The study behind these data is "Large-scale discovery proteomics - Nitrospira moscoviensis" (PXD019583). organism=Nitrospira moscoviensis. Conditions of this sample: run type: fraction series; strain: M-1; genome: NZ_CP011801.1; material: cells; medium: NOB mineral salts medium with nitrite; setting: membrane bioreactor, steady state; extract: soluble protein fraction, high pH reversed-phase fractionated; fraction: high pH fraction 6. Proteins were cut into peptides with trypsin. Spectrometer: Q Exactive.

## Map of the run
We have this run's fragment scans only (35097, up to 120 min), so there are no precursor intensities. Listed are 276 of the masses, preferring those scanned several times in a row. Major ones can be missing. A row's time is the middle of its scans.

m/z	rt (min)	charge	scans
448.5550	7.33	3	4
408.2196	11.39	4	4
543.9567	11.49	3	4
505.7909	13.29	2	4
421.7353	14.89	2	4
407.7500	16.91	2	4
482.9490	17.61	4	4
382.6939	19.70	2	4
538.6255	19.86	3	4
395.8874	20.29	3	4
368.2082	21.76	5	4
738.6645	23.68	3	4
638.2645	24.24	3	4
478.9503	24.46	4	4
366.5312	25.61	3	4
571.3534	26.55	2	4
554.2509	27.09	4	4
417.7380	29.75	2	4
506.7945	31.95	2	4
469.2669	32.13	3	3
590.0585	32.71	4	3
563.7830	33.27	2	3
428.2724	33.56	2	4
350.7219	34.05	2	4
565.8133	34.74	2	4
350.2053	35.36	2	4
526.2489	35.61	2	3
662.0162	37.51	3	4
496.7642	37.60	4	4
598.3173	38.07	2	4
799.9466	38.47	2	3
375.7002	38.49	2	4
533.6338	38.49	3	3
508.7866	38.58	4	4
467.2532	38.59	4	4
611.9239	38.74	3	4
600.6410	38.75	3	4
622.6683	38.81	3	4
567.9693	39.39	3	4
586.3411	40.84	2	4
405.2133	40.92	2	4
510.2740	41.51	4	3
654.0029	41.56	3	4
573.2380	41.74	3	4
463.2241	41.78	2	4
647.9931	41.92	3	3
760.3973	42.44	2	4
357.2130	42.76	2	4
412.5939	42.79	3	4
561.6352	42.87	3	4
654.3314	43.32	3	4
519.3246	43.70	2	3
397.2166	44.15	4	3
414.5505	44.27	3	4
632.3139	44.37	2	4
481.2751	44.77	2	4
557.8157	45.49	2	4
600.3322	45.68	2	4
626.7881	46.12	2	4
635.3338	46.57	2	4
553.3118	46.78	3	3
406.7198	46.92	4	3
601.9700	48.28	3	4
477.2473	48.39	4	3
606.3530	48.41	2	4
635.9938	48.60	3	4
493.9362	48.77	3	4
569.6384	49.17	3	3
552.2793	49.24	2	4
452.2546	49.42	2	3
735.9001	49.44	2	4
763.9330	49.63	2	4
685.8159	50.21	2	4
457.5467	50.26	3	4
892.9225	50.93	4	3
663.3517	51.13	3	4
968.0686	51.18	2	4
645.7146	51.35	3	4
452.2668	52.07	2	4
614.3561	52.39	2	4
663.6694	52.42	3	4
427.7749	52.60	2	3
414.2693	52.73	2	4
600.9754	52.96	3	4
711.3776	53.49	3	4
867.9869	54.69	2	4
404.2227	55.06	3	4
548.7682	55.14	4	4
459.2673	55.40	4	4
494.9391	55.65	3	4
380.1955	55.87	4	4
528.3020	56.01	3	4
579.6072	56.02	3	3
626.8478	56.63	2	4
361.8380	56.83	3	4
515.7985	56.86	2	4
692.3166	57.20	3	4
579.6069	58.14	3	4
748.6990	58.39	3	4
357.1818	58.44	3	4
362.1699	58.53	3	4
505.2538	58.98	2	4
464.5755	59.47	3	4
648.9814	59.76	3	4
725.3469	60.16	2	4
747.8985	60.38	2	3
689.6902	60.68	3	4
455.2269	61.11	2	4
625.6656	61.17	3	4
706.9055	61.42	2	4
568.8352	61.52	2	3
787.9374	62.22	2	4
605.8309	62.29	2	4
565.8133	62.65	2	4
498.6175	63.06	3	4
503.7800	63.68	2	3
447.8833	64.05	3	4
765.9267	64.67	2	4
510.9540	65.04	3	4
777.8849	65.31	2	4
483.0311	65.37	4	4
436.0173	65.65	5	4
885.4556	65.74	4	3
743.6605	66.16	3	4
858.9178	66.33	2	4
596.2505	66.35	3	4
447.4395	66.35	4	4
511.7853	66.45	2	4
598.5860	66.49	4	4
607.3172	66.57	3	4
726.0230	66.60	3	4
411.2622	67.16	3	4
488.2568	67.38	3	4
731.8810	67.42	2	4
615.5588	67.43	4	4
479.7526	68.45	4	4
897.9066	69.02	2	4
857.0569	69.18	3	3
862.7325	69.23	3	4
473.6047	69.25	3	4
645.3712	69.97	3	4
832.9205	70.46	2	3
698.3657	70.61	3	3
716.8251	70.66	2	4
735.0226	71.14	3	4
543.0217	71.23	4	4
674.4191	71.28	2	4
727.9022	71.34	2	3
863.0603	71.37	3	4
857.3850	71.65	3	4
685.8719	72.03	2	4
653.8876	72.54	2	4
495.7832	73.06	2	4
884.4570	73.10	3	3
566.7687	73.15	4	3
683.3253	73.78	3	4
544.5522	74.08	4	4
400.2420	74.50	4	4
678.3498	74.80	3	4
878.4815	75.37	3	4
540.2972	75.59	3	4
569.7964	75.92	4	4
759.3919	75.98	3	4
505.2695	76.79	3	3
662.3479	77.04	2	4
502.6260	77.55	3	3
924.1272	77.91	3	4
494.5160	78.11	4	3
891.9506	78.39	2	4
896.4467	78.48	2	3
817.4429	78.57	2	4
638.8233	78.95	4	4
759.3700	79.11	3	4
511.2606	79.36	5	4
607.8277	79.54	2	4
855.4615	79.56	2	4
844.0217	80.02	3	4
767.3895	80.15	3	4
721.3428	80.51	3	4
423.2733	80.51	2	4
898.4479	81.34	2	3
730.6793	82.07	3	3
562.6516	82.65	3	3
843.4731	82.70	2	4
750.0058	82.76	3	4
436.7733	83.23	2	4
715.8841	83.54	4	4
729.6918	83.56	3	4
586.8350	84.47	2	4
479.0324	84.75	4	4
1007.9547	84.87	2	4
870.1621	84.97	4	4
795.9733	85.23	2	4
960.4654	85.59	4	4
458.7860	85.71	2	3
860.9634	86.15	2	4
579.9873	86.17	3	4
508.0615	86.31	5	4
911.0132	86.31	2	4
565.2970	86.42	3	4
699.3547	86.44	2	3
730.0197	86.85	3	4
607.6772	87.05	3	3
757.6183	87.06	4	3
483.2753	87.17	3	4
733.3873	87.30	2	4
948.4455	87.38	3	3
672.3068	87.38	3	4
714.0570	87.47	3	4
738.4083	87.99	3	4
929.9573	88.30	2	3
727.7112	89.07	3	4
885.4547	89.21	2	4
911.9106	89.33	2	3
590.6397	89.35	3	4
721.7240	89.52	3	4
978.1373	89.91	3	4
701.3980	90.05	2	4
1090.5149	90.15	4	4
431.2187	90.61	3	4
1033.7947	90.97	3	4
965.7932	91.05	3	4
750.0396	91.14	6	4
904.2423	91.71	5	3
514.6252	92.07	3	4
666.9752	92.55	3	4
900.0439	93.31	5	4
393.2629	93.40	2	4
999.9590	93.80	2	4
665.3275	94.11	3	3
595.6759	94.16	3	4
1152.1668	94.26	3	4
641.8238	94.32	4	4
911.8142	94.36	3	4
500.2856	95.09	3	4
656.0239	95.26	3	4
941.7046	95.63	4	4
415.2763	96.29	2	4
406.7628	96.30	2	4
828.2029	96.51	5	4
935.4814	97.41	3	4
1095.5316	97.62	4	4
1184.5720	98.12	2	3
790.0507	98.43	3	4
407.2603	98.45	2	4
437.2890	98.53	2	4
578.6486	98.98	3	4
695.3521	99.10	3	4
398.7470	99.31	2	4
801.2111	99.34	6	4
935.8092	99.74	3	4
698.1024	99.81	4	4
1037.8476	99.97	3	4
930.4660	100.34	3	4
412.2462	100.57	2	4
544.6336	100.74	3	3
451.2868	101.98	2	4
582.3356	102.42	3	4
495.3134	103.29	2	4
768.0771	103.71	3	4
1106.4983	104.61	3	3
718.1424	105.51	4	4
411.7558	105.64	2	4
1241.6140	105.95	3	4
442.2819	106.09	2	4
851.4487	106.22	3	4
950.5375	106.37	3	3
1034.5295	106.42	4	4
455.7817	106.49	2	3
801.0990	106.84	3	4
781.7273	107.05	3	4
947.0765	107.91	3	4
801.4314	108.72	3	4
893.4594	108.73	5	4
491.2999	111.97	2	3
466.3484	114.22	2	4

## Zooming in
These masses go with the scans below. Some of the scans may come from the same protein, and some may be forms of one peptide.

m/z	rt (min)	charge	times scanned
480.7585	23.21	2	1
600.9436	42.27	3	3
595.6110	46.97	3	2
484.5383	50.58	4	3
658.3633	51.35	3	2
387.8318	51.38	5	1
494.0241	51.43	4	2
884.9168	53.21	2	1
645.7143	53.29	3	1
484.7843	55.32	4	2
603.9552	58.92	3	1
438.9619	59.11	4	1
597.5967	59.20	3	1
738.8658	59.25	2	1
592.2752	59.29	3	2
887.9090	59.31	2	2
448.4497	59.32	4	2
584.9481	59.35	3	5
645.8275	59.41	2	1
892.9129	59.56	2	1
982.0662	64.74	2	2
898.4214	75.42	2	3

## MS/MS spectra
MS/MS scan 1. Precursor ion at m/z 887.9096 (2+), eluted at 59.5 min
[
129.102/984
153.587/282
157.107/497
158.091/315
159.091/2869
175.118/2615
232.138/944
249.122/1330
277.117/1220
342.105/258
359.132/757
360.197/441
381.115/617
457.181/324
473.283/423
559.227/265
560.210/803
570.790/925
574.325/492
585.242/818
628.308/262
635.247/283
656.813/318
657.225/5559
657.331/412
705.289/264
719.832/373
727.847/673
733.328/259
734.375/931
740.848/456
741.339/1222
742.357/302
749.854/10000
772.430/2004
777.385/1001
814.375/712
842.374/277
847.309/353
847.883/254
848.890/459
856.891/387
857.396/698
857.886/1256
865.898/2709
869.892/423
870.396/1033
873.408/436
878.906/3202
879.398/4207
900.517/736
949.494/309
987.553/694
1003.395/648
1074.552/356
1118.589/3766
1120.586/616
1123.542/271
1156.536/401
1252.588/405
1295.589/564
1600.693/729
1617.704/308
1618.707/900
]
Rank 1: FEWGDMSKPTTLQGR plus a sodium ion in place of a proton (+21.982 Da), site not determined - 90%
Fragment matches: y1-H2O = 157.107, y1-NH3 = 158.091, imm W = 159.091, y1 = 175.118, y2 = 232.138, a2 = 249.122, b2 = 277.117, y3 = 360.197, internal WGD[Cation:Na] = 381.115, y4 = 473.283, y5 = 574.325, y11++ = 628.308, y12++ = 656.813, b5 = 657.225, y13-H2O++ = 740.848, y13-NH3++ = 741.339, y13++ = 749.854, y7 = 772.430, y14++ = 814.375, p-H2O++ = 878.906, p-NH3++ = 879.398, y8 = 900.517, y9 = 987.553, b8 = 1003.395, y10 = 1118.589, y12-NH3 = 1295.589, b14 = 1600.693

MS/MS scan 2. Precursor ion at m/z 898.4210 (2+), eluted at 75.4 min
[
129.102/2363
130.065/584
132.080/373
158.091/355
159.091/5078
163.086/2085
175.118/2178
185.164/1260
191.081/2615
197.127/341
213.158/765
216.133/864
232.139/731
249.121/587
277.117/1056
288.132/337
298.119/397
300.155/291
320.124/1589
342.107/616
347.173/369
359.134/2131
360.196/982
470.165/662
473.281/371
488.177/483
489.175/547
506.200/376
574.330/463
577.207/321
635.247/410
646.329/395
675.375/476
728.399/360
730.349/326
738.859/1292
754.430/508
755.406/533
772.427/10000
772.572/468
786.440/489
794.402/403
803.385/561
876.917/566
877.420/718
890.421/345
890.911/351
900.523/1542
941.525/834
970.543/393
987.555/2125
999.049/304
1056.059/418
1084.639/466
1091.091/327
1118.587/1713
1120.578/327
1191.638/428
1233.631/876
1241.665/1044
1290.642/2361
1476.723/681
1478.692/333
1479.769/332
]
Compared with scan 1, this peptide measures about 21.02 Da heavier. Recurring here: that scan's y2, y3, y4, y5, y7, y8, y9 and y10.
Rank 1: [Carbamyl]-FEWGDMSKPTTLQGR - 90%
Fragment matches: y1-NH3 = 158.091, imm W = 159.091, a1 = 163.086, y1 = 175.118, b1 = 191.081, internal SK = 216.133, y2 = 232.139, internal PTT = 300.155, b2 = 320.124, internal MSK = 347.173, internal WGD = 359.134, y3 = 360.196, y4 = 473.281, internal EWGD = 488.177, b3 = 506.200, y5 = 574.330, y6 = 675.375, y13-NH3++ = 730.349, y13++ = 738.859, y7-NH3 = 755.406, y7 = 772.427, y14++ = 803.385, y8 = 900.523, y9 = 987.555, y10 = 1118.587, y11 = 1233.631, y12 = 1290.642, y13 = 1476.723

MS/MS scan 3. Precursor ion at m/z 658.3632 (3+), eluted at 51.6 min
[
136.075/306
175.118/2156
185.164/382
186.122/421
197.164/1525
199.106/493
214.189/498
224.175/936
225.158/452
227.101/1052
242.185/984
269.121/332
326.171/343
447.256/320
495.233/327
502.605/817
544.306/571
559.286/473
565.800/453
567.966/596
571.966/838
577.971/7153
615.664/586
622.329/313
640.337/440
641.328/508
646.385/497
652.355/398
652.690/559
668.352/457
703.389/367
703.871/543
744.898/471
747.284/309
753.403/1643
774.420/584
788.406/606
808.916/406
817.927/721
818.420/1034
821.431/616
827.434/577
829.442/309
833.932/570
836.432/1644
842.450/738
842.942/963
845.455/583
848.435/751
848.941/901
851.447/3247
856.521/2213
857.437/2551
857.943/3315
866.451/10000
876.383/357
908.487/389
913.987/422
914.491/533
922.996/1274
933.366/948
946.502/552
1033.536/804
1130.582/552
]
Rank 1: unidentified

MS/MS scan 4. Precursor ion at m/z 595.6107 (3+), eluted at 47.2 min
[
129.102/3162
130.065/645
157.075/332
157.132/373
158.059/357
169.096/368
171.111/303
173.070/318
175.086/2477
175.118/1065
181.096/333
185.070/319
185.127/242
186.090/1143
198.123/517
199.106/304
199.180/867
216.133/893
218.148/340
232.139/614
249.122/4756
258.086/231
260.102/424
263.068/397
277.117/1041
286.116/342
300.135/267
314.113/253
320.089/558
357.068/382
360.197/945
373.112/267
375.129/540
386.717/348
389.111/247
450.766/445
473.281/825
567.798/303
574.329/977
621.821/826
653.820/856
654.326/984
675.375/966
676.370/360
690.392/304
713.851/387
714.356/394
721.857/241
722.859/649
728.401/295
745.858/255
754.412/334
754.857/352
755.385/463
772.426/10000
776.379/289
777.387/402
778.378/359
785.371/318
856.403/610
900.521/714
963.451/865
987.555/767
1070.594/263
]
Compared with scan 1, the neutral mass is about 10.01 Da heavier. Recurring here: scan 1's y1, y2, y3, y4, y5, y7, y8 and y9. Shifted by that mass, divided by the ion's charge: scan 1's y13++ to 754.857.
Rank 1: FEW[Oxidation]GDM[Oxidation]SKPTTLQGR - 90%
Fragment matches: internal PT-CO = 171.111, y1 = 175.118, internal PT-H2O = 181.096, internal SK-H2O = 198.123, internal PT = 199.106, internal SK = 216.133, y2 = 232.139, a2 = 249.122, internal W[Oxidation]G = 260.102, internal DM[Oxidation] = 263.068, b2 = 277.117, internal GDM[Oxidation] = 320.089, y3 = 360.197, internal W[Oxidation]GD = 375.129, y7++ = 386.717, y8++ = 450.766, y4 = 473.281, y10++ = 567.798, y5 = 574.329, y12-CH4SO++ = 621.821, y12++ = 653.820, y12++ isotope = 654.326, y6 = 675.375, y13-CH4SO++ = 722.859, y13-H2O++ = 745.858, y7-H2O = 754.412, y13++ = 754.857, y7 = 772.426, y8 = 900.521, y9 = 987.555, y10-CH4SO = 1070.594

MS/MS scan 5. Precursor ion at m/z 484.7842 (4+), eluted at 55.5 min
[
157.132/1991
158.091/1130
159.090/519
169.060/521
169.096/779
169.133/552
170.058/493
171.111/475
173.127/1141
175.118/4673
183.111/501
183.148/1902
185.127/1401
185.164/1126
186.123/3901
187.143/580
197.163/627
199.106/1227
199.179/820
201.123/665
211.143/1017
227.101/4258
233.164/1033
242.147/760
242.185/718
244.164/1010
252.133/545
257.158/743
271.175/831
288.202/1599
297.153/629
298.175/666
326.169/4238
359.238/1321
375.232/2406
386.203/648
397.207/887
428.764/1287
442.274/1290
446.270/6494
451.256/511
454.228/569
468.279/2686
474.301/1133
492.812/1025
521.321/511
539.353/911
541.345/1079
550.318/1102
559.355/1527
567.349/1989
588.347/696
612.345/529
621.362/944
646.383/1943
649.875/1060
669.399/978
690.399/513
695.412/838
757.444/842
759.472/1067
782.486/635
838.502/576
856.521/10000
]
Rank 1: KLPEVAGAQ[Deamidated]GKPLSISALR - 95%
Fragment matches: internal AL-CO = 157.132, y1-NH3 = 158.091, internal VA = 171.111, internal LS-CO = 173.127, y1 = 175.118, internal LS-H2O = 183.111, internal LP-CO = 183.148, internal AL = 185.127, internal GK = 186.123, internal PE-CO = 199.106, internal LS = 201.123, internal LP = 211.143, internal PE = 227.101, b2 = 242.185, y2-NH3 = 271.175, y2 = 288.202, internal PLS = 298.175, internal PEV = 326.169, y3 = 359.238, internal AQ[Deamidated]GK = 386.203, internal PEVA = 397.207, y8++ = 428.764, y4 = 446.270, b4-NH3 = 451.256, internal PEVAG = 454.228, b4 = 468.279, y9++ = 492.812, y10++ = 521.321, a5 = 539.353, y5-H2O = 541.345, y5 = 559.355, b5 = 567.349, y12++ = 621.362, y6 = 646.383, y13++ = 649.875, b7 = 695.412, y7 = 759.472, y8 = 856.521

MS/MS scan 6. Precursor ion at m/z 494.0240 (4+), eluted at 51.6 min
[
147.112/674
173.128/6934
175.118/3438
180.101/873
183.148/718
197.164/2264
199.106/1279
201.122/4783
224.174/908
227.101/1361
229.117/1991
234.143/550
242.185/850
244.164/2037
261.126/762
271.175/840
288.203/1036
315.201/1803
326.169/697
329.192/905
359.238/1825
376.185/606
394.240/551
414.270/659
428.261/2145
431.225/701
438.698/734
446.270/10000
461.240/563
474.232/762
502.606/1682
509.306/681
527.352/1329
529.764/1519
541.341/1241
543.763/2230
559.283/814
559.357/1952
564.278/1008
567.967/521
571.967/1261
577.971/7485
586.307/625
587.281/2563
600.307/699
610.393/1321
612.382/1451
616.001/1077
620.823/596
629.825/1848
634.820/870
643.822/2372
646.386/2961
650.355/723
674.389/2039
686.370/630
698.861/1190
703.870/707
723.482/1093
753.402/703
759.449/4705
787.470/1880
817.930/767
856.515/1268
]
Rank 1: no confident match

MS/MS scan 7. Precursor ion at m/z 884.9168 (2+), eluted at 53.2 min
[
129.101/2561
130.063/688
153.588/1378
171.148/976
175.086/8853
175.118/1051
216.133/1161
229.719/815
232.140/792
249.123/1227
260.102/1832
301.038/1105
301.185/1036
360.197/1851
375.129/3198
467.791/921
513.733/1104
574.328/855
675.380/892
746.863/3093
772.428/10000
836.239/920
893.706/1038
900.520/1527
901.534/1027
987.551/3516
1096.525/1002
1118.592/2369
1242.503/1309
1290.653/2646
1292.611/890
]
Against scan 4, this peptide measures about 15.99 Da lighter. Recurring here: scan 4's y1, y2, y3, y5, y6, y7, y8 and y9. Moved by the same mass, divided by the ion's charge: that scan's y13++ to 746.863.
Rank 1: FEW[Oxidation]GDMSKPTTLQGR - 75% / FEWGDM[Oxidation]SKPTTLQGR - 25%
The doubt is over which residue is modified.
Fragment matches for the first candidate: y1 = 175.118, internal SK = 216.133, y2 = 232.140, a2 = 249.123, internal W[Oxidation]G = 260.102, y3 = 360.197, internal W[Oxidation]GD = 375.129, y5 = 574.328, y6 = 675.380, y13++ = 746.863, y7 = 772.428, y8 = 900.520, y9 = 987.551, y10 = 1118.592, y12 = 1290.653

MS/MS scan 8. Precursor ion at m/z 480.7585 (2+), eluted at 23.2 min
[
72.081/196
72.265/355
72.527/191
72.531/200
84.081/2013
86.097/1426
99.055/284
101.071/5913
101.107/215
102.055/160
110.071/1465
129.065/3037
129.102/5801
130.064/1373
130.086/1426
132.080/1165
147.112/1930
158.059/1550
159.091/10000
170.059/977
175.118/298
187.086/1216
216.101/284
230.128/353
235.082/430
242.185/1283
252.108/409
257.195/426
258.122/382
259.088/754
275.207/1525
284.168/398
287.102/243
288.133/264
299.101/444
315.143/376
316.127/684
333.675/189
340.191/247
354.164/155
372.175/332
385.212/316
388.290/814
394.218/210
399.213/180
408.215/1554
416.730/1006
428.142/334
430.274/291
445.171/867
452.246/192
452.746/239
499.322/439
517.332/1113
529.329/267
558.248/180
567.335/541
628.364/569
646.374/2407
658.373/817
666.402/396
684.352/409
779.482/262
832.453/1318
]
Rank 1: GAWEELKK - 99%
Fragment matches: imm K-NH3 = 84.081, imm L/I = 86.097, a2 = 101.071, imm K = 101.107, imm E = 102.055, b2 = 129.065, y1-H2O = 129.102, y1-NH3 = 130.086, y1 = 147.112, imm W = 159.091, internal AW-CO = 230.128, internal LK = 242.185, y2-H2O = 257.195, internal AW = 258.122, y2 = 275.207, internal WE-CO = 288.133, b3 = 315.143, internal WE = 316.127, internal EEL-H2O = 354.164, internal EEL = 372.175, y3 = 388.290, y6-NH3++ = 408.215, y6++ = 416.730, internal WEE = 445.171, y7++ = 452.246, y4-H2O = 499.322, y4 = 517.332, y5-H2O = 628.364, y5 = 646.374, y6 = 832.453
Probably mixed in: NHTATHLVHAALR/3 at m/z 480.93, with y1 = 175.118, b2 = 252.108, y4 = 430.274, y5 = 567.335, y6 = 666.402, y7 = 779.482

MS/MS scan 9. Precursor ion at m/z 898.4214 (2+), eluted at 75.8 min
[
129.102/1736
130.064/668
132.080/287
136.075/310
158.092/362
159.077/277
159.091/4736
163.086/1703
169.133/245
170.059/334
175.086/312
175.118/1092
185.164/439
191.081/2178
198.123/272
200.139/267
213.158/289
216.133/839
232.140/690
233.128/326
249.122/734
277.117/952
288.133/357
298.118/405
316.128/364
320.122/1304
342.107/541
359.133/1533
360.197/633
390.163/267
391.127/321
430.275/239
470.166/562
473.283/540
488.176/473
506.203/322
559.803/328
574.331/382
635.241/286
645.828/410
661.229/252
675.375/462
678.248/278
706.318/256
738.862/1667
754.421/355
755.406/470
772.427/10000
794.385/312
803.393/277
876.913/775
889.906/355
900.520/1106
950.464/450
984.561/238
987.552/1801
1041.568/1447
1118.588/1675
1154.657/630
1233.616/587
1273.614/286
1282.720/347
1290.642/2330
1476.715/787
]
Same precursor as scan 2 and at about the same time. Shared peaks include that scan's y8, y9, y10, y11, y12, y13, y13++ and y14++.
Rank 1: [Carbamyl]-FEWGDMSKPTTLQGR - 85%
Fragment matches: y1-NH3 = 158.092, imm W = 159.091, a1 = 163.086, y1 = 175.118, b1 = 191.081, internal SK-H2O = 198.123, internal SK = 216.133, y2 = 232.140, internal EW-CO = 288.133, internal EW-H2O = 298.118, internal EW = 316.128, b2 = 320.122, internal WGD = 359.133, y3 = 360.197, internal GDMS = 391.127, y4 = 473.283, internal EWGD = 488.176, b3 = 506.203, y10++ = 559.803, y5 = 574.331, y12++ = 645.828, y6 = 675.375, b5 = 678.248, y13++ = 738.862, y7-H2O = 754.421, y7-NH3 = 755.406, y7 = 772.427, y14-H2O++ = 794.385, y14++ = 803.393, p-NH3++ = 889.906, y8 = 900.520, y9 = 987.552, y10 = 1118.588, y11 = 1233.616, y12-NH3 = 1273.614, y12 = 1290.642, y13 = 1476.715

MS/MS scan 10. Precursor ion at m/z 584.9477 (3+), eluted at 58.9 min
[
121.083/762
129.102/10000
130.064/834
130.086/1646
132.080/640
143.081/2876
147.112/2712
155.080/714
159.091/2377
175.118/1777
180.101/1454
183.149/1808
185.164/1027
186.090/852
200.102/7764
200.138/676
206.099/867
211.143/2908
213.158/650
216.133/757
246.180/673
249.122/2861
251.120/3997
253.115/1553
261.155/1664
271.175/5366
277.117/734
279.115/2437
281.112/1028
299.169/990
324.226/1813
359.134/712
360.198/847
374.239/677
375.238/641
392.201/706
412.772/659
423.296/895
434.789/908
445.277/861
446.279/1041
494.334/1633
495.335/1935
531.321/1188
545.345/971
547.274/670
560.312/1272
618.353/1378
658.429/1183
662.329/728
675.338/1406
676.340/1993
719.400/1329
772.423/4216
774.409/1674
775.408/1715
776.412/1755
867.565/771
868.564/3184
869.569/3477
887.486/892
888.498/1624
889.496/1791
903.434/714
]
Against scan 1, this peptide measures about 21.98 Da lighter. The peaks in common include scan 1's b2, y1, y3 and y7.
Rank 1: FEWGDMSKPTTLQGR - 90%
Fragment matches: imm W = 159.091, y1 = 175.118, a2 = 249.122, b2 = 277.117, y3 = 360.198, y7 = 772.423
Probably mixed in: AAGVPLIVAINK/2 at m/z 583.37, with b2 = 143.081, y1 = 147.112, b3 = 200.102, y2 = 261.155, b4 = 299.169, y3 = 374.239, y4 = 445.277, y8 = 867.565

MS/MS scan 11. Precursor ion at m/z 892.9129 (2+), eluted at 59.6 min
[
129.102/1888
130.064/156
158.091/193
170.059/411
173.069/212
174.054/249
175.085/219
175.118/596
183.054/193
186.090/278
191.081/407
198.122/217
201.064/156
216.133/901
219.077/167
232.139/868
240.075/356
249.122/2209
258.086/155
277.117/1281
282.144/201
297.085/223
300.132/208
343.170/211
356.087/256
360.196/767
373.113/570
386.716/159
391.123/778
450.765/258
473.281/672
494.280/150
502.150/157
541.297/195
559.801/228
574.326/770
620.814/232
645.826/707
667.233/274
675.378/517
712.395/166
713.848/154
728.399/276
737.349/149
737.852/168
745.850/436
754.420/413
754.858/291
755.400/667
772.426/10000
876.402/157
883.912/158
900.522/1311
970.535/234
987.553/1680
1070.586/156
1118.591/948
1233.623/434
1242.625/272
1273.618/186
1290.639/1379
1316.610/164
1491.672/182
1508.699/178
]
Compared with scan 10, the neutral mass is about 31.99 Da heavier. Shared peaks include that scan's b2, y1, y3 and y7.
Rank 1: FEW[Dioxidation]GDMSKPTTLQGR - 90%
Fragment matches: y1-NH3 = 158.091, y1 = 175.118, internal SK-H2O = 198.122, internal SK = 216.133, internal MS = 219.077, y2 = 232.139, a2 = 249.122, b2 = 277.117, y3-NH3 = 343.170, y3 = 360.196, y7++ = 386.716, internal W[Dioxidation]GD = 391.123, y8++ = 450.765, y4 = 473.281, y9++ = 494.280, internal PTTLQ = 541.297, y10++ = 559.801, y5 = 574.326, y12++ = 645.826, b5 = 667.233, y6 = 675.378, y13-H2O++ = 745.850, y7-H2O = 754.420, y13++ = 754.858, y7-NH3 = 755.400, y7 = 772.426, p-H2O++ = 883.912, y8 = 900.522, y9-NH3 = 970.535, y9 = 987.553, y10 = 1118.591, y11 = 1233.623, y12-NH3 = 1273.618, y12 = 1290.639, y13-NH3 = 1491.672, y13 = 1508.699

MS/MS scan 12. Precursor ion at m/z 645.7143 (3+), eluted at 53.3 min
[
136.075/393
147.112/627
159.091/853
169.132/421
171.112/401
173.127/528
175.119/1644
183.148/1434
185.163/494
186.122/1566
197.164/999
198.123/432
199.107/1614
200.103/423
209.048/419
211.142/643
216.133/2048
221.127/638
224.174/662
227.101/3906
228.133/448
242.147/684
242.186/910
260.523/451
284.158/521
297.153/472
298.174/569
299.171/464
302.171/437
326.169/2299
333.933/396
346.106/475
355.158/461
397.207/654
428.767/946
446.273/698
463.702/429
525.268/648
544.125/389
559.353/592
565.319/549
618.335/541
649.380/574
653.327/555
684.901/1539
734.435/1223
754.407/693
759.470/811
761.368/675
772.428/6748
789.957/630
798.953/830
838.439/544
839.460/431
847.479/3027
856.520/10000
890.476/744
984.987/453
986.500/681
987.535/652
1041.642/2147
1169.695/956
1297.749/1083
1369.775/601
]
Compared with scan 5, the neutral mass is about 0.99 Da lighter. Shared peaks include scan 5's b2, y1, y4, y5, y7, y8 and y8++. Moved by the same mass, divided by the ion's charge: scan 5's y13++ to 649.380.
Rank 1: KLPEVAGAQGKPLSISALR - 99%
Fragment matches: internal VA = 171.112, y1 = 175.119, internal LP-CO = 183.148, internal GK = 186.122, internal PE-CO = 199.107, internal AQ = 200.103, internal LP = 211.142, b2-H2O = 224.174, internal PE = 227.101, internal VAG = 228.133, b2 = 242.186, internal PLS = 298.174, internal VAGA = 299.171, internal PEV = 326.169, internal PEVA = 397.207, y8++ = 428.767, y4 = 446.273, internal PEVAGA = 525.268, y5 = 559.353, y17+++ = 565.319, y13++ = 649.380, y14++ = 684.901, y15++ = 734.435, y7 = 759.470, y16-H2O++ = 789.957, y16++ = 798.953, y17++ = 847.479, y8 = 856.520, y10 = 1041.642, y11 = 1169.695, y13 = 1297.749

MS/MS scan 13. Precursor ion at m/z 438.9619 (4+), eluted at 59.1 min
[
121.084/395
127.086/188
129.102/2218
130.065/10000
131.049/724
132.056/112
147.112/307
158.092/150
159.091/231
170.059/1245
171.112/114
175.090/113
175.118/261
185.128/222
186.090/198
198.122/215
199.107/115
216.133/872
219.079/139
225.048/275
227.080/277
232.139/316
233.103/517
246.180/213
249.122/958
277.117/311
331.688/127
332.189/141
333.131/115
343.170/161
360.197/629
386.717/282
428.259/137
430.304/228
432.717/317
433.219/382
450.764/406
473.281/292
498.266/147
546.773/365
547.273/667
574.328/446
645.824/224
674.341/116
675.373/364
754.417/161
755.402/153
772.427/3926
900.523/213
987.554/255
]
The same neutral mass as scan 10, in a different charge state and at about the same time. The peaks in common include that scan's b2, y1, y3 and y7.
Rank 1: FEWGDMSKPTTLQGR - 99%
Fragment matches: y1-NH3 = 158.092, imm W = 159.091, y1 = 175.118, y2 = 232.139, a2 = 249.122, b2 = 277.117, y3-NH3 = 343.170, y3 = 360.197, y7++ = 386.717, y8++ = 450.764, y4 = 473.281, y5 = 574.328, y12++ = 645.824, y6 = 675.373, y7-H2O = 754.417, y7-NH3 = 755.402, y7 = 772.427, y8 = 900.523, y9 = 987.554

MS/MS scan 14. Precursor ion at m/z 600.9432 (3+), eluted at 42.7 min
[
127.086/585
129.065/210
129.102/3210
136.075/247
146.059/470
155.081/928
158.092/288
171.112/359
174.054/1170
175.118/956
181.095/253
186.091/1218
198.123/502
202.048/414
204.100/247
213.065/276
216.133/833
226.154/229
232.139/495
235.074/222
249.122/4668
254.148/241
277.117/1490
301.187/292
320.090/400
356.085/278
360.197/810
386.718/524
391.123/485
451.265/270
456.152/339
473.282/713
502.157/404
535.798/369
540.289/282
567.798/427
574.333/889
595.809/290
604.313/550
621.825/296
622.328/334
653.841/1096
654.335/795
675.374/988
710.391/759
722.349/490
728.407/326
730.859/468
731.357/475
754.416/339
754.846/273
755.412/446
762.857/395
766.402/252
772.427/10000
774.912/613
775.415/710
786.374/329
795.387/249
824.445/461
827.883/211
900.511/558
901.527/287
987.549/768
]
Against scan 11, this peptide measures about 16.00 Da heavier. Recurring here: scan 11's y2, y3, y4, y5, y6, y7, y7++ and y9. Moved by the same mass, divided by the ion's charge: scan 11's y10++ to 567.798, y13++ to 762.857.
Rank 1: FEW[Dioxidation]GDM[Oxidation]SKPTTLQGR - 85%
Fragment matches: y1-NH3 = 158.092, y1 = 175.118, internal SK-H2O = 198.123, internal SK = 216.133, internal KP = 226.154, y2 = 232.139, internal M[Oxidation]S = 235.074, a2 = 249.122, b2 = 277.117, internal GDM[Oxidation] = 320.090, y3 = 360.197, y7++ = 386.718, internal W[Dioxidation]GD = 391.123, y4 = 473.282, y10-CH4SO++ = 535.798, y10++ = 567.798, y5 = 574.333, y6 = 675.374, y13-CH4SO++ = 730.859, y13-CH4SO++ isotope = 731.357, y7-H2O = 754.416, y13++ = 762.857, y7 = 772.427, y9 = 987.549

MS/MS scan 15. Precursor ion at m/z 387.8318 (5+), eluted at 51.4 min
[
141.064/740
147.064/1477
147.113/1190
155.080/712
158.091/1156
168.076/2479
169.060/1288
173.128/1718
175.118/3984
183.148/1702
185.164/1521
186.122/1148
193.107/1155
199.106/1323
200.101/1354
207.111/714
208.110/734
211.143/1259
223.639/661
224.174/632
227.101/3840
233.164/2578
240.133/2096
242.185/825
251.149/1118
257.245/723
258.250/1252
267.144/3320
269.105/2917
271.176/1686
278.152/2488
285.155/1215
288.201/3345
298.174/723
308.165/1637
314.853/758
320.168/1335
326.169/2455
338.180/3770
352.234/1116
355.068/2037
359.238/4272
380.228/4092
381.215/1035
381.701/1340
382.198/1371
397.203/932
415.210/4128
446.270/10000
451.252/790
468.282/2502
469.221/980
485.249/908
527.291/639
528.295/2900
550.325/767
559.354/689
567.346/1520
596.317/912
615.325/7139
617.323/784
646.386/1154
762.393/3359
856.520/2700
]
Same neutral mass as scan 12, at another charge, but 2 min earlier. Shared peaks include scan 12's b2, y1, y4, y5 and y8.
Rank 1: KLPEVAGAQGKPLSISALR - 99%
Fragment matches: y1-NH3 = 158.091, y1 = 175.118, internal AGA = 200.101, y4++ = 223.639, b2-H2O = 224.174, b2 = 242.185, y2-NH3 = 271.176, y2 = 288.201, internal PLS = 298.174, internal PEV = 326.169, y3 = 359.238, internal PEVA = 397.203, y4 = 446.270, b4-NH3 = 451.252, b4 = 468.282, b5-NH3 = 550.325, y5 = 559.354, b5 = 567.346, y6 = 646.386, y8 = 856.520
Probably mixed in: QGVLFSLHMK/3 at m/z 387.21, with y1 = 147.113, y2 = 278.152, b3 = 285.155, y3 = 415.210, y4 = 528.295, y5 = 615.325, y6 = 762.393

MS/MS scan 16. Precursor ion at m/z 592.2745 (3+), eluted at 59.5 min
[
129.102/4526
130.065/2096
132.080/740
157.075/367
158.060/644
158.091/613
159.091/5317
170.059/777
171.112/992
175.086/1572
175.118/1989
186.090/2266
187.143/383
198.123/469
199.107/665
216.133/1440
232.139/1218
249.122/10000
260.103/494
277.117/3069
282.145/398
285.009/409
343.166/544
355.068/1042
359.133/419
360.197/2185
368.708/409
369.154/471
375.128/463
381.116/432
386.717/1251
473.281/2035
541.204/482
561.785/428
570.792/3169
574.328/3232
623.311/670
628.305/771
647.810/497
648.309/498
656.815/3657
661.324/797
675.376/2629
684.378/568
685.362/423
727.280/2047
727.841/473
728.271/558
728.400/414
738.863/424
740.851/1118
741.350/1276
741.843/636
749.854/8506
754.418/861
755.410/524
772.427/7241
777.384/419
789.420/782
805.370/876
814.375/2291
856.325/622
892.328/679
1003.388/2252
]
Same neutral mass as scan 1, in a different charge state and at about the same time. The peaks in common include that scan's y3, y4, y5, y7, y11++, y12++, y13++ and y14++.
Rank 1: FEWGDMSKPTTLQGR, carrying a sodium ion in place of a proton (+21.982 Da) at an undetermined site - 90%
Fragment matches: y1-NH3 = 158.091, imm W = 159.091, internal PT-CO = 171.112, y1 = 175.118, internal SK-H2O = 198.123, internal PT = 199.107, internal SK = 216.133, y2 = 232.139, a2 = 249.122, b2 = 277.117, y3 = 360.197, internal WGD[Cation:Na] = 381.116, y7++ = 386.717, y4 = 473.281, y5 = 574.328, y11++ = 628.305, y12-H2O++ = 647.810, y12-H2O++ isotope = 648.309, y12++ = 656.815, y6 = 675.376, y13-H2O++ = 740.851, y13-H2O++ isotope = 741.350, y13++ = 749.854, y7-H2O = 754.418, y7 = 772.427, y14-H2O++ = 805.370, y14++ = 814.375, b8 = 1003.388

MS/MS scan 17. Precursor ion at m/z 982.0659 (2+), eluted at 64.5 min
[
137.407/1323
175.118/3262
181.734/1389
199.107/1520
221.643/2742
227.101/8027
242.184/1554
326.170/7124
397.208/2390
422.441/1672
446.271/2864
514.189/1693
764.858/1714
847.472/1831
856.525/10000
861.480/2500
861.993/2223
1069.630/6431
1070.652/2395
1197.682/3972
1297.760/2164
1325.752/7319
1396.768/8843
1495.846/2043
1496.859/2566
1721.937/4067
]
Against scan 15, the neutral mass is about 27.99 Da heavier. Recurring here: that scan's b2, y1, y4 and y8.
Rank 1: KLPEVAGAQGK[Formyl]PLSISALR - 85%
Fragment matches: y1 = 175.118, internal PE-CO = 199.107, internal PE = 227.101, b2 = 242.184, internal PEV = 326.170, internal PEVA = 397.208, y4 = 446.271, y8 = 856.525, y17++ = 861.480, y10 = 1069.630, y11 = 1197.682, y13 = 1325.752, y14 = 1396.768, y15 = 1495.846, y15 isotope = 1496.859, y17 = 1721.937

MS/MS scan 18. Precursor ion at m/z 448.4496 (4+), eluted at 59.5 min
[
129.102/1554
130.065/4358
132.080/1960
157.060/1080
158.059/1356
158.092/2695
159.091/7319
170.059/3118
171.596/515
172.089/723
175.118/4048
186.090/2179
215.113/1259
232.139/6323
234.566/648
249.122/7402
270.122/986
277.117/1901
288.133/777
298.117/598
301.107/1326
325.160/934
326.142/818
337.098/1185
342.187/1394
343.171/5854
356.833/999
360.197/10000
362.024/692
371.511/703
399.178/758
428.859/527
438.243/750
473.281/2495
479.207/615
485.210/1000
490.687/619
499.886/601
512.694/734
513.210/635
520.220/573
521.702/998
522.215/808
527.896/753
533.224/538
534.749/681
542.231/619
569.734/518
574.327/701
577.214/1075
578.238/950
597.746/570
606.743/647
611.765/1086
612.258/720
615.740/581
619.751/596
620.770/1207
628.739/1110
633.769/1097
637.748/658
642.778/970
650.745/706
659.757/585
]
Against scan 10, this peptide measures about 37.95 Da heavier. Shared peaks include that scan's b2, y1 and y3.
Rank 1: FEWGDMSKPTTLQGR with a calcium ion in place of two protons (+37.947 Da) (unlocalised) - 90%
Fragment matches: y1-NH3 = 158.092, imm W = 159.091, y3-NH3++ = 172.089, y1 = 175.118, y2-NH3 = 215.113, y2 = 232.139, a2 = 249.122, b2 = 277.117, y3-H2O = 342.187, y3-NH3 = 343.171, y3 = 360.197, y4 = 473.281, b4 = 520.220, y5 = 574.327, b11-H2O++ = 650.745, b11++ = 659.757

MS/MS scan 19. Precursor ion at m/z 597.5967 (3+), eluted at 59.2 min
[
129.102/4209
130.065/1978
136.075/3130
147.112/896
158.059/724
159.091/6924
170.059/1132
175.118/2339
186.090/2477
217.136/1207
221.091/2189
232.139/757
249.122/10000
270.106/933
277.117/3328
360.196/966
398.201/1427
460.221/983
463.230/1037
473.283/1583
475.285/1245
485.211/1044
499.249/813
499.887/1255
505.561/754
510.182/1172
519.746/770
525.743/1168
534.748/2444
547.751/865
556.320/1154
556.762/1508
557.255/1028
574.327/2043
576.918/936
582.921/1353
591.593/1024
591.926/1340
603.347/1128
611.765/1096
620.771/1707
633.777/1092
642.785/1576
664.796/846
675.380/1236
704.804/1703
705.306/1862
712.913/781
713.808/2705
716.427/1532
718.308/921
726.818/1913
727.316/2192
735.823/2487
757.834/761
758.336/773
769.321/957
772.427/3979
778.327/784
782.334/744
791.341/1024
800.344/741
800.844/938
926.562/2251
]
Same neutral mass as scan 18, in a different charge state and at about the same time. Recurring here: that scan's b2, y1, y2, y3, y4 and y5.
Rank 1: FEWGDMSKPTTLQGR + a calcium ion in place of two protons (+37.947 Da) (site open) - 90%
Fragment matches: imm W = 159.091, y1 = 175.118, y2 = 232.139, a2 = 249.122, b2 = 277.117, y3 = 360.196, y4 = 473.283, y13+++ = 505.561, b8++ = 510.182, y5-H2O = 556.320, y5 = 574.327, p-H2O+++ = 591.593, p-NH3+++ = 591.926, y12++ = 664.796, y6 = 675.380, y13++ = 757.834, y13++ isotope = 758.336, y7 = 772.427

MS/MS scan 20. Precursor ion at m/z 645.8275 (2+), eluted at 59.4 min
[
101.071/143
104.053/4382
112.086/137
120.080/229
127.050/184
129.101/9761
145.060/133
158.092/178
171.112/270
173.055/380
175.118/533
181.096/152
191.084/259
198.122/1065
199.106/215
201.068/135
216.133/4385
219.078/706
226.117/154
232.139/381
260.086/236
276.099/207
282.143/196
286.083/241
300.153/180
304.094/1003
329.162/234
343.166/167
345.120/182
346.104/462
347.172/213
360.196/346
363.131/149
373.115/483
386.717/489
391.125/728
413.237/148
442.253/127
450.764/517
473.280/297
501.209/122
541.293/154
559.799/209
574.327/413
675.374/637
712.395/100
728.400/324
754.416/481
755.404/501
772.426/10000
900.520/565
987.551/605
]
Against scan 13, this peptide measures about 462.18 Da lighter. The peaks in common include scan 13's y4, y5, y6, y7, y7++, y8, y8++ and y9.
Rank 1: GDMSKPTTLQGR - 99%
Fragment matches: imm Q = 101.071, imm M = 104.053, imm R-NH3 = 112.086, a2 = 145.060, y1-NH3 = 158.092, internal PT-CO = 171.112, b2 = 173.055, y1 = 175.118, internal PT-H2O = 181.096, internal MS-CO = 191.084, internal SK-H2O = 198.122, internal PT = 199.106, internal MS-H2O = 201.068, internal SK = 216.133, internal MS = 219.078, y2 = 232.139, a3 = 276.099, internal PTT-H2O = 282.143, b3-H2O = 286.083, internal PTT = 300.153, b3 = 304.094, internal MSK-H2O = 329.162, internal MSK = 347.172, y3 = 360.196, a4 = 363.131, b4-H2O = 373.115, y7++ = 386.717, b4 = 391.125, internal PTTL = 413.237, y8-NH3++ = 442.253, y8++ = 450.764, y4 = 473.280, b5-H2O = 501.209, internal PTTLQ = 541.293, y10++ = 559.799, y5 = 574.327, y6 = 675.374, y7-H2O = 754.416, y7-NH3 = 755.404, y7 = 772.426, y8 = 900.520, y9 = 987.551

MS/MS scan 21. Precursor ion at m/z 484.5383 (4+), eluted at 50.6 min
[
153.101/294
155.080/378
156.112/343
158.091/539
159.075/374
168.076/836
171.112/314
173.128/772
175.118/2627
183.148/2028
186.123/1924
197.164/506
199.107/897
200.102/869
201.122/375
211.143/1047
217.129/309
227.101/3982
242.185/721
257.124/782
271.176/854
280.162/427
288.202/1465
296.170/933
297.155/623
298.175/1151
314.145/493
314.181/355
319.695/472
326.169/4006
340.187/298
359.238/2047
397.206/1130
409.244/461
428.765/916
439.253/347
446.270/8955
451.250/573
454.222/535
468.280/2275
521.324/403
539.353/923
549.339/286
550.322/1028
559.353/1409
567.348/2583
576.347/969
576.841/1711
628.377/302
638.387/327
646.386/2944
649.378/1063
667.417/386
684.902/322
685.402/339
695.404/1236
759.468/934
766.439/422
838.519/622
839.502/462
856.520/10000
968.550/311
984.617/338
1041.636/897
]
The same neutral mass as scan 15, at another charge. The peaks in common include that scan's b5, y1, y2, y3, y4, y5, y6 and y8.
Rank 1: KLPEVAGAQGKPLSISALR - 99%
Fragment matches: y1-NH3 = 158.091, internal SA = 159.075, internal VA = 171.112, internal LS-CO = 173.128, y1 = 175.118, internal LP-CO = 183.148, internal GK = 186.123, internal PE-CO = 199.107, internal AQ = 200.102, internal LS = 201.122, internal LP = 211.143, internal PE = 227.101, b2 = 242.185, internal GAQ = 257.124, y2-NH3 = 271.176, internal PLS-H2O = 280.162, y2 = 288.202, internal PLS = 298.175, internal GAQG = 314.145, internal QGK = 314.181, b6++ = 319.695, internal PEV = 326.169, internal LPE = 340.187, y3 = 359.238, internal PEVA = 397.206, y8++ = 428.765, internal LPEV = 439.253, y4 = 446.270, b4-NH3 = 451.250, b4 = 468.280, y10++ = 521.324, a5 = 539.353, b5-H2O = 549.339, b5-NH3 = 550.322, y5 = 559.353, b5 = 567.348, y11-H2O++ = 576.347, y11-NH3++ = 576.841, y6-H2O = 628.377, b6 = 638.387, y6 = 646.386, y13++ = 649.378, y14++ = 684.902, y14++ isotope = 685.402, b7 = 695.404, y7 = 759.468, b8 = 766.439, y8-H2O = 838.519, y8-NH3 = 839.502, y8 = 856.520, y9 = 984.617, y10 = 1041.636

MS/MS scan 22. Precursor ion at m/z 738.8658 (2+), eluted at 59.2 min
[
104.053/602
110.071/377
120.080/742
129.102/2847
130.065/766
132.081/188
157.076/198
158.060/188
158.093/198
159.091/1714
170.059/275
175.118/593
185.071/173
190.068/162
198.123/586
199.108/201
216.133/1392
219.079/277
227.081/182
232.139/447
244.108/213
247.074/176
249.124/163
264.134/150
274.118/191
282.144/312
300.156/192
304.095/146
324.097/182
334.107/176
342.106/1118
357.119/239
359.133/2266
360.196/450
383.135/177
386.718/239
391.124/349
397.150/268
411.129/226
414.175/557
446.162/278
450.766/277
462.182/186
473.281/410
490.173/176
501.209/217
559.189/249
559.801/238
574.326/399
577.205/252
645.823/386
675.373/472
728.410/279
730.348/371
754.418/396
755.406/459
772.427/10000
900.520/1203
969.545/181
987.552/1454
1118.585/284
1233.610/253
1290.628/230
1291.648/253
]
Relative to scan 20, the neutral mass is about 186.08 Da heavier. Recurring here: that scan's y5, y6, y7, y7++, y8, y8++, y9 and y10++. Moved by the same mass: scan 20's b2 to 359.133 (b3 here), b3 to 490.173 (b4 here), b4 to 577.205 (b5 here).
Rank 1: WGDMSKPTTLQGR - 99%
Fragment matches: imm M = 104.053, y1-NH3 = 158.093, imm W = 159.091, y1 = 175.118, internal SK-H2O = 198.123, internal PT = 199.108, internal SK = 216.133, internal MS = 219.079, y2 = 232.139, b2 = 244.108, internal DM = 247.074, internal PTT-H2O = 282.144, internal PTT = 300.156, internal GDM = 304.095, internal DMS = 334.107, b3 = 359.133, y3 = 360.196, y7++ = 386.718, internal GDMS = 391.124, y8++ = 450.766, y4 = 473.281, b4 = 490.173, b5-H2O = 559.189, y10++ = 559.801, y5 = 574.326, b5 = 577.205, y12++ = 645.823, y6 = 675.373, p-NH3++ = 730.348, y7-H2O = 754.418, y7-NH3 = 755.406, y7 = 772.427, y8 = 900.520, y9-H2O = 969.545, y9 = 987.552, y10 = 1118.585, y11 = 1233.610, y12 = 1290.628

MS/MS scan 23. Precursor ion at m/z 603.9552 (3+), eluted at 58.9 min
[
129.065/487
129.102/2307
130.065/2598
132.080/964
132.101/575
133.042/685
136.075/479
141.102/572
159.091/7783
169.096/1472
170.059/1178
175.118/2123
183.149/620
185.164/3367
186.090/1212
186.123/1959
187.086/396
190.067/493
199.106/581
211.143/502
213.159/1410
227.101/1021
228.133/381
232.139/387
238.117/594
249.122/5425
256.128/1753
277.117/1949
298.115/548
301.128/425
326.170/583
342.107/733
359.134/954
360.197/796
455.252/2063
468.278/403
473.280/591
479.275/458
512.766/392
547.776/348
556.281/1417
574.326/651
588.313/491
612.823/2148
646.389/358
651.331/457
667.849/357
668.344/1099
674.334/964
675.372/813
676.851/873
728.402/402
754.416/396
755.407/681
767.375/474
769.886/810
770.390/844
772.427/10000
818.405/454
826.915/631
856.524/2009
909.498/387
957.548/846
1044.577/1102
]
Against scan 10, this peptide measures about 57.02 Da heavier. The peaks in common include scan 10's b2, y1, y3 and y7.
Rank 1: FEWGDMSK[Carbamidomethyl]PTTLQGR - 90%
Fragment matches: imm W = 159.091, y1 = 175.118, internal PT = 199.106, y2 = 232.139, a2 = 249.122, b2 = 277.117, internal WGD = 359.134, y3 = 360.197, y4 = 473.280, y8++ = 479.275, y5 = 574.326, y10++ = 588.313, y12++ = 674.334, y6 = 675.372, y7-H2O = 754.416, y7-NH3 = 755.407, y13++ = 767.375, y7 = 772.427, y8 = 957.548, y9 = 1044.577

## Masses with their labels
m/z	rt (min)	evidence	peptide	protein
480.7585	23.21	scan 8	GAWEELKK	Uncharacterized protein (A0A0K2GIZ3)
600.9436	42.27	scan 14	FEW[Dioxidation]GDM[Oxidation]SKPTTLQGR	Uncharacterized protein (A0A0K2GIZ3)
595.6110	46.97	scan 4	FEW[Oxidation]GDM[Oxidation]SKPTTLQGR	Uncharacterized protein (A0A0K2GIZ3)
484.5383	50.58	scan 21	KLPEVAGAQGKPLSISALR	Uncharacterized protein (A0A0K2GIZ3)
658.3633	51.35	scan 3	no label	-
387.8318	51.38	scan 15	KLPEVAGAQGKPLSISALR	Uncharacterized protein (A0A0K2GIZ3)
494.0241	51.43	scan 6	no label	-
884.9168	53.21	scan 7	FEW[Oxidation]GDMSKPTTLQGR (site uncertain)	Uncharacterized protein (A0A0K2GIZ3)
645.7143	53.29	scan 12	KLPEVAGAQGKPLSISALR	Uncharacterized protein (A0A0K2GIZ3)
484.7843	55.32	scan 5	KLPEVAGAQ[Deamidated]GKPLSISALR	Uncharacterized protein (A0A0K2GIZ3)
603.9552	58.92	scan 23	FEWGDMSK[Carbamidomethyl]PTTLQGR	Uncharacterized protein (A0A0K2GIZ3)
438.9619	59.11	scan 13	FEWGDMSKPTTLQGR	Uncharacterized protein (A0A0K2GIZ3)
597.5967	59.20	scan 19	FEWGDMSKPTTLQGR with a calcium ion in place of two protons (+37.947 Da); the site is not settled	Uncharacterized protein (A0A0K2GIZ3)
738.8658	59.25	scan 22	WGDMSKPTTLQGR	Uncharacterized protein (A0A0K2GIZ3)
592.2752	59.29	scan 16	FEWGDMSKPTTLQGR with a sodium ion in place of a proton (+21.982 Da) (unlocalised)	Uncharacterized protein (A0A0K2GIZ3)
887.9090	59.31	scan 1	FEWGDMSKPTTLQGR with a sodium ion in place of a proton (+21.982 Da) (unlocalised)	Uncharacterized protein (A0A0K2GIZ3)
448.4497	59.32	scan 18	FEWGDMSKPTTLQGR plus a calcium ion in place of two protons (+37.947 Da), site not determined	Uncharacterized protein (A0A0K2GIZ3)
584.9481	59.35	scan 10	FEWGDMSKPTTLQGR	Uncharacterized protein (A0A0K2GIZ3)
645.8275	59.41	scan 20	GDMSKPTTLQGR	Uncharacterized protein (A0A0K2GIZ3)
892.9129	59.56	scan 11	FEW[Dioxidation]GDMSKPTTLQGR	Uncharacterized protein (A0A0K2GIZ3)
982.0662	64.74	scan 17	KLPEVAGAQGK[Formyl]PLSISALR	Uncharacterized protein (A0A0K2GIZ3)
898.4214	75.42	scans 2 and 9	[Carbamyl]-FEWGDMSKPTTLQGR	Uncharacterized protein (A0A0K2GIZ3)

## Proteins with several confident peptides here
- Scans 1, 2, 4, 5, 7, 8, 9, 10, 11, 12, 13, 14, 15, 16, 17, 18, 19, 20, 21, 22 and 23: 5 peptides of Uncharacterized protein (NITMOv2_4475, A0A0K2GIZ3). These scans cover residues 34-48, 92-99 and 141-159 of its 218 residues.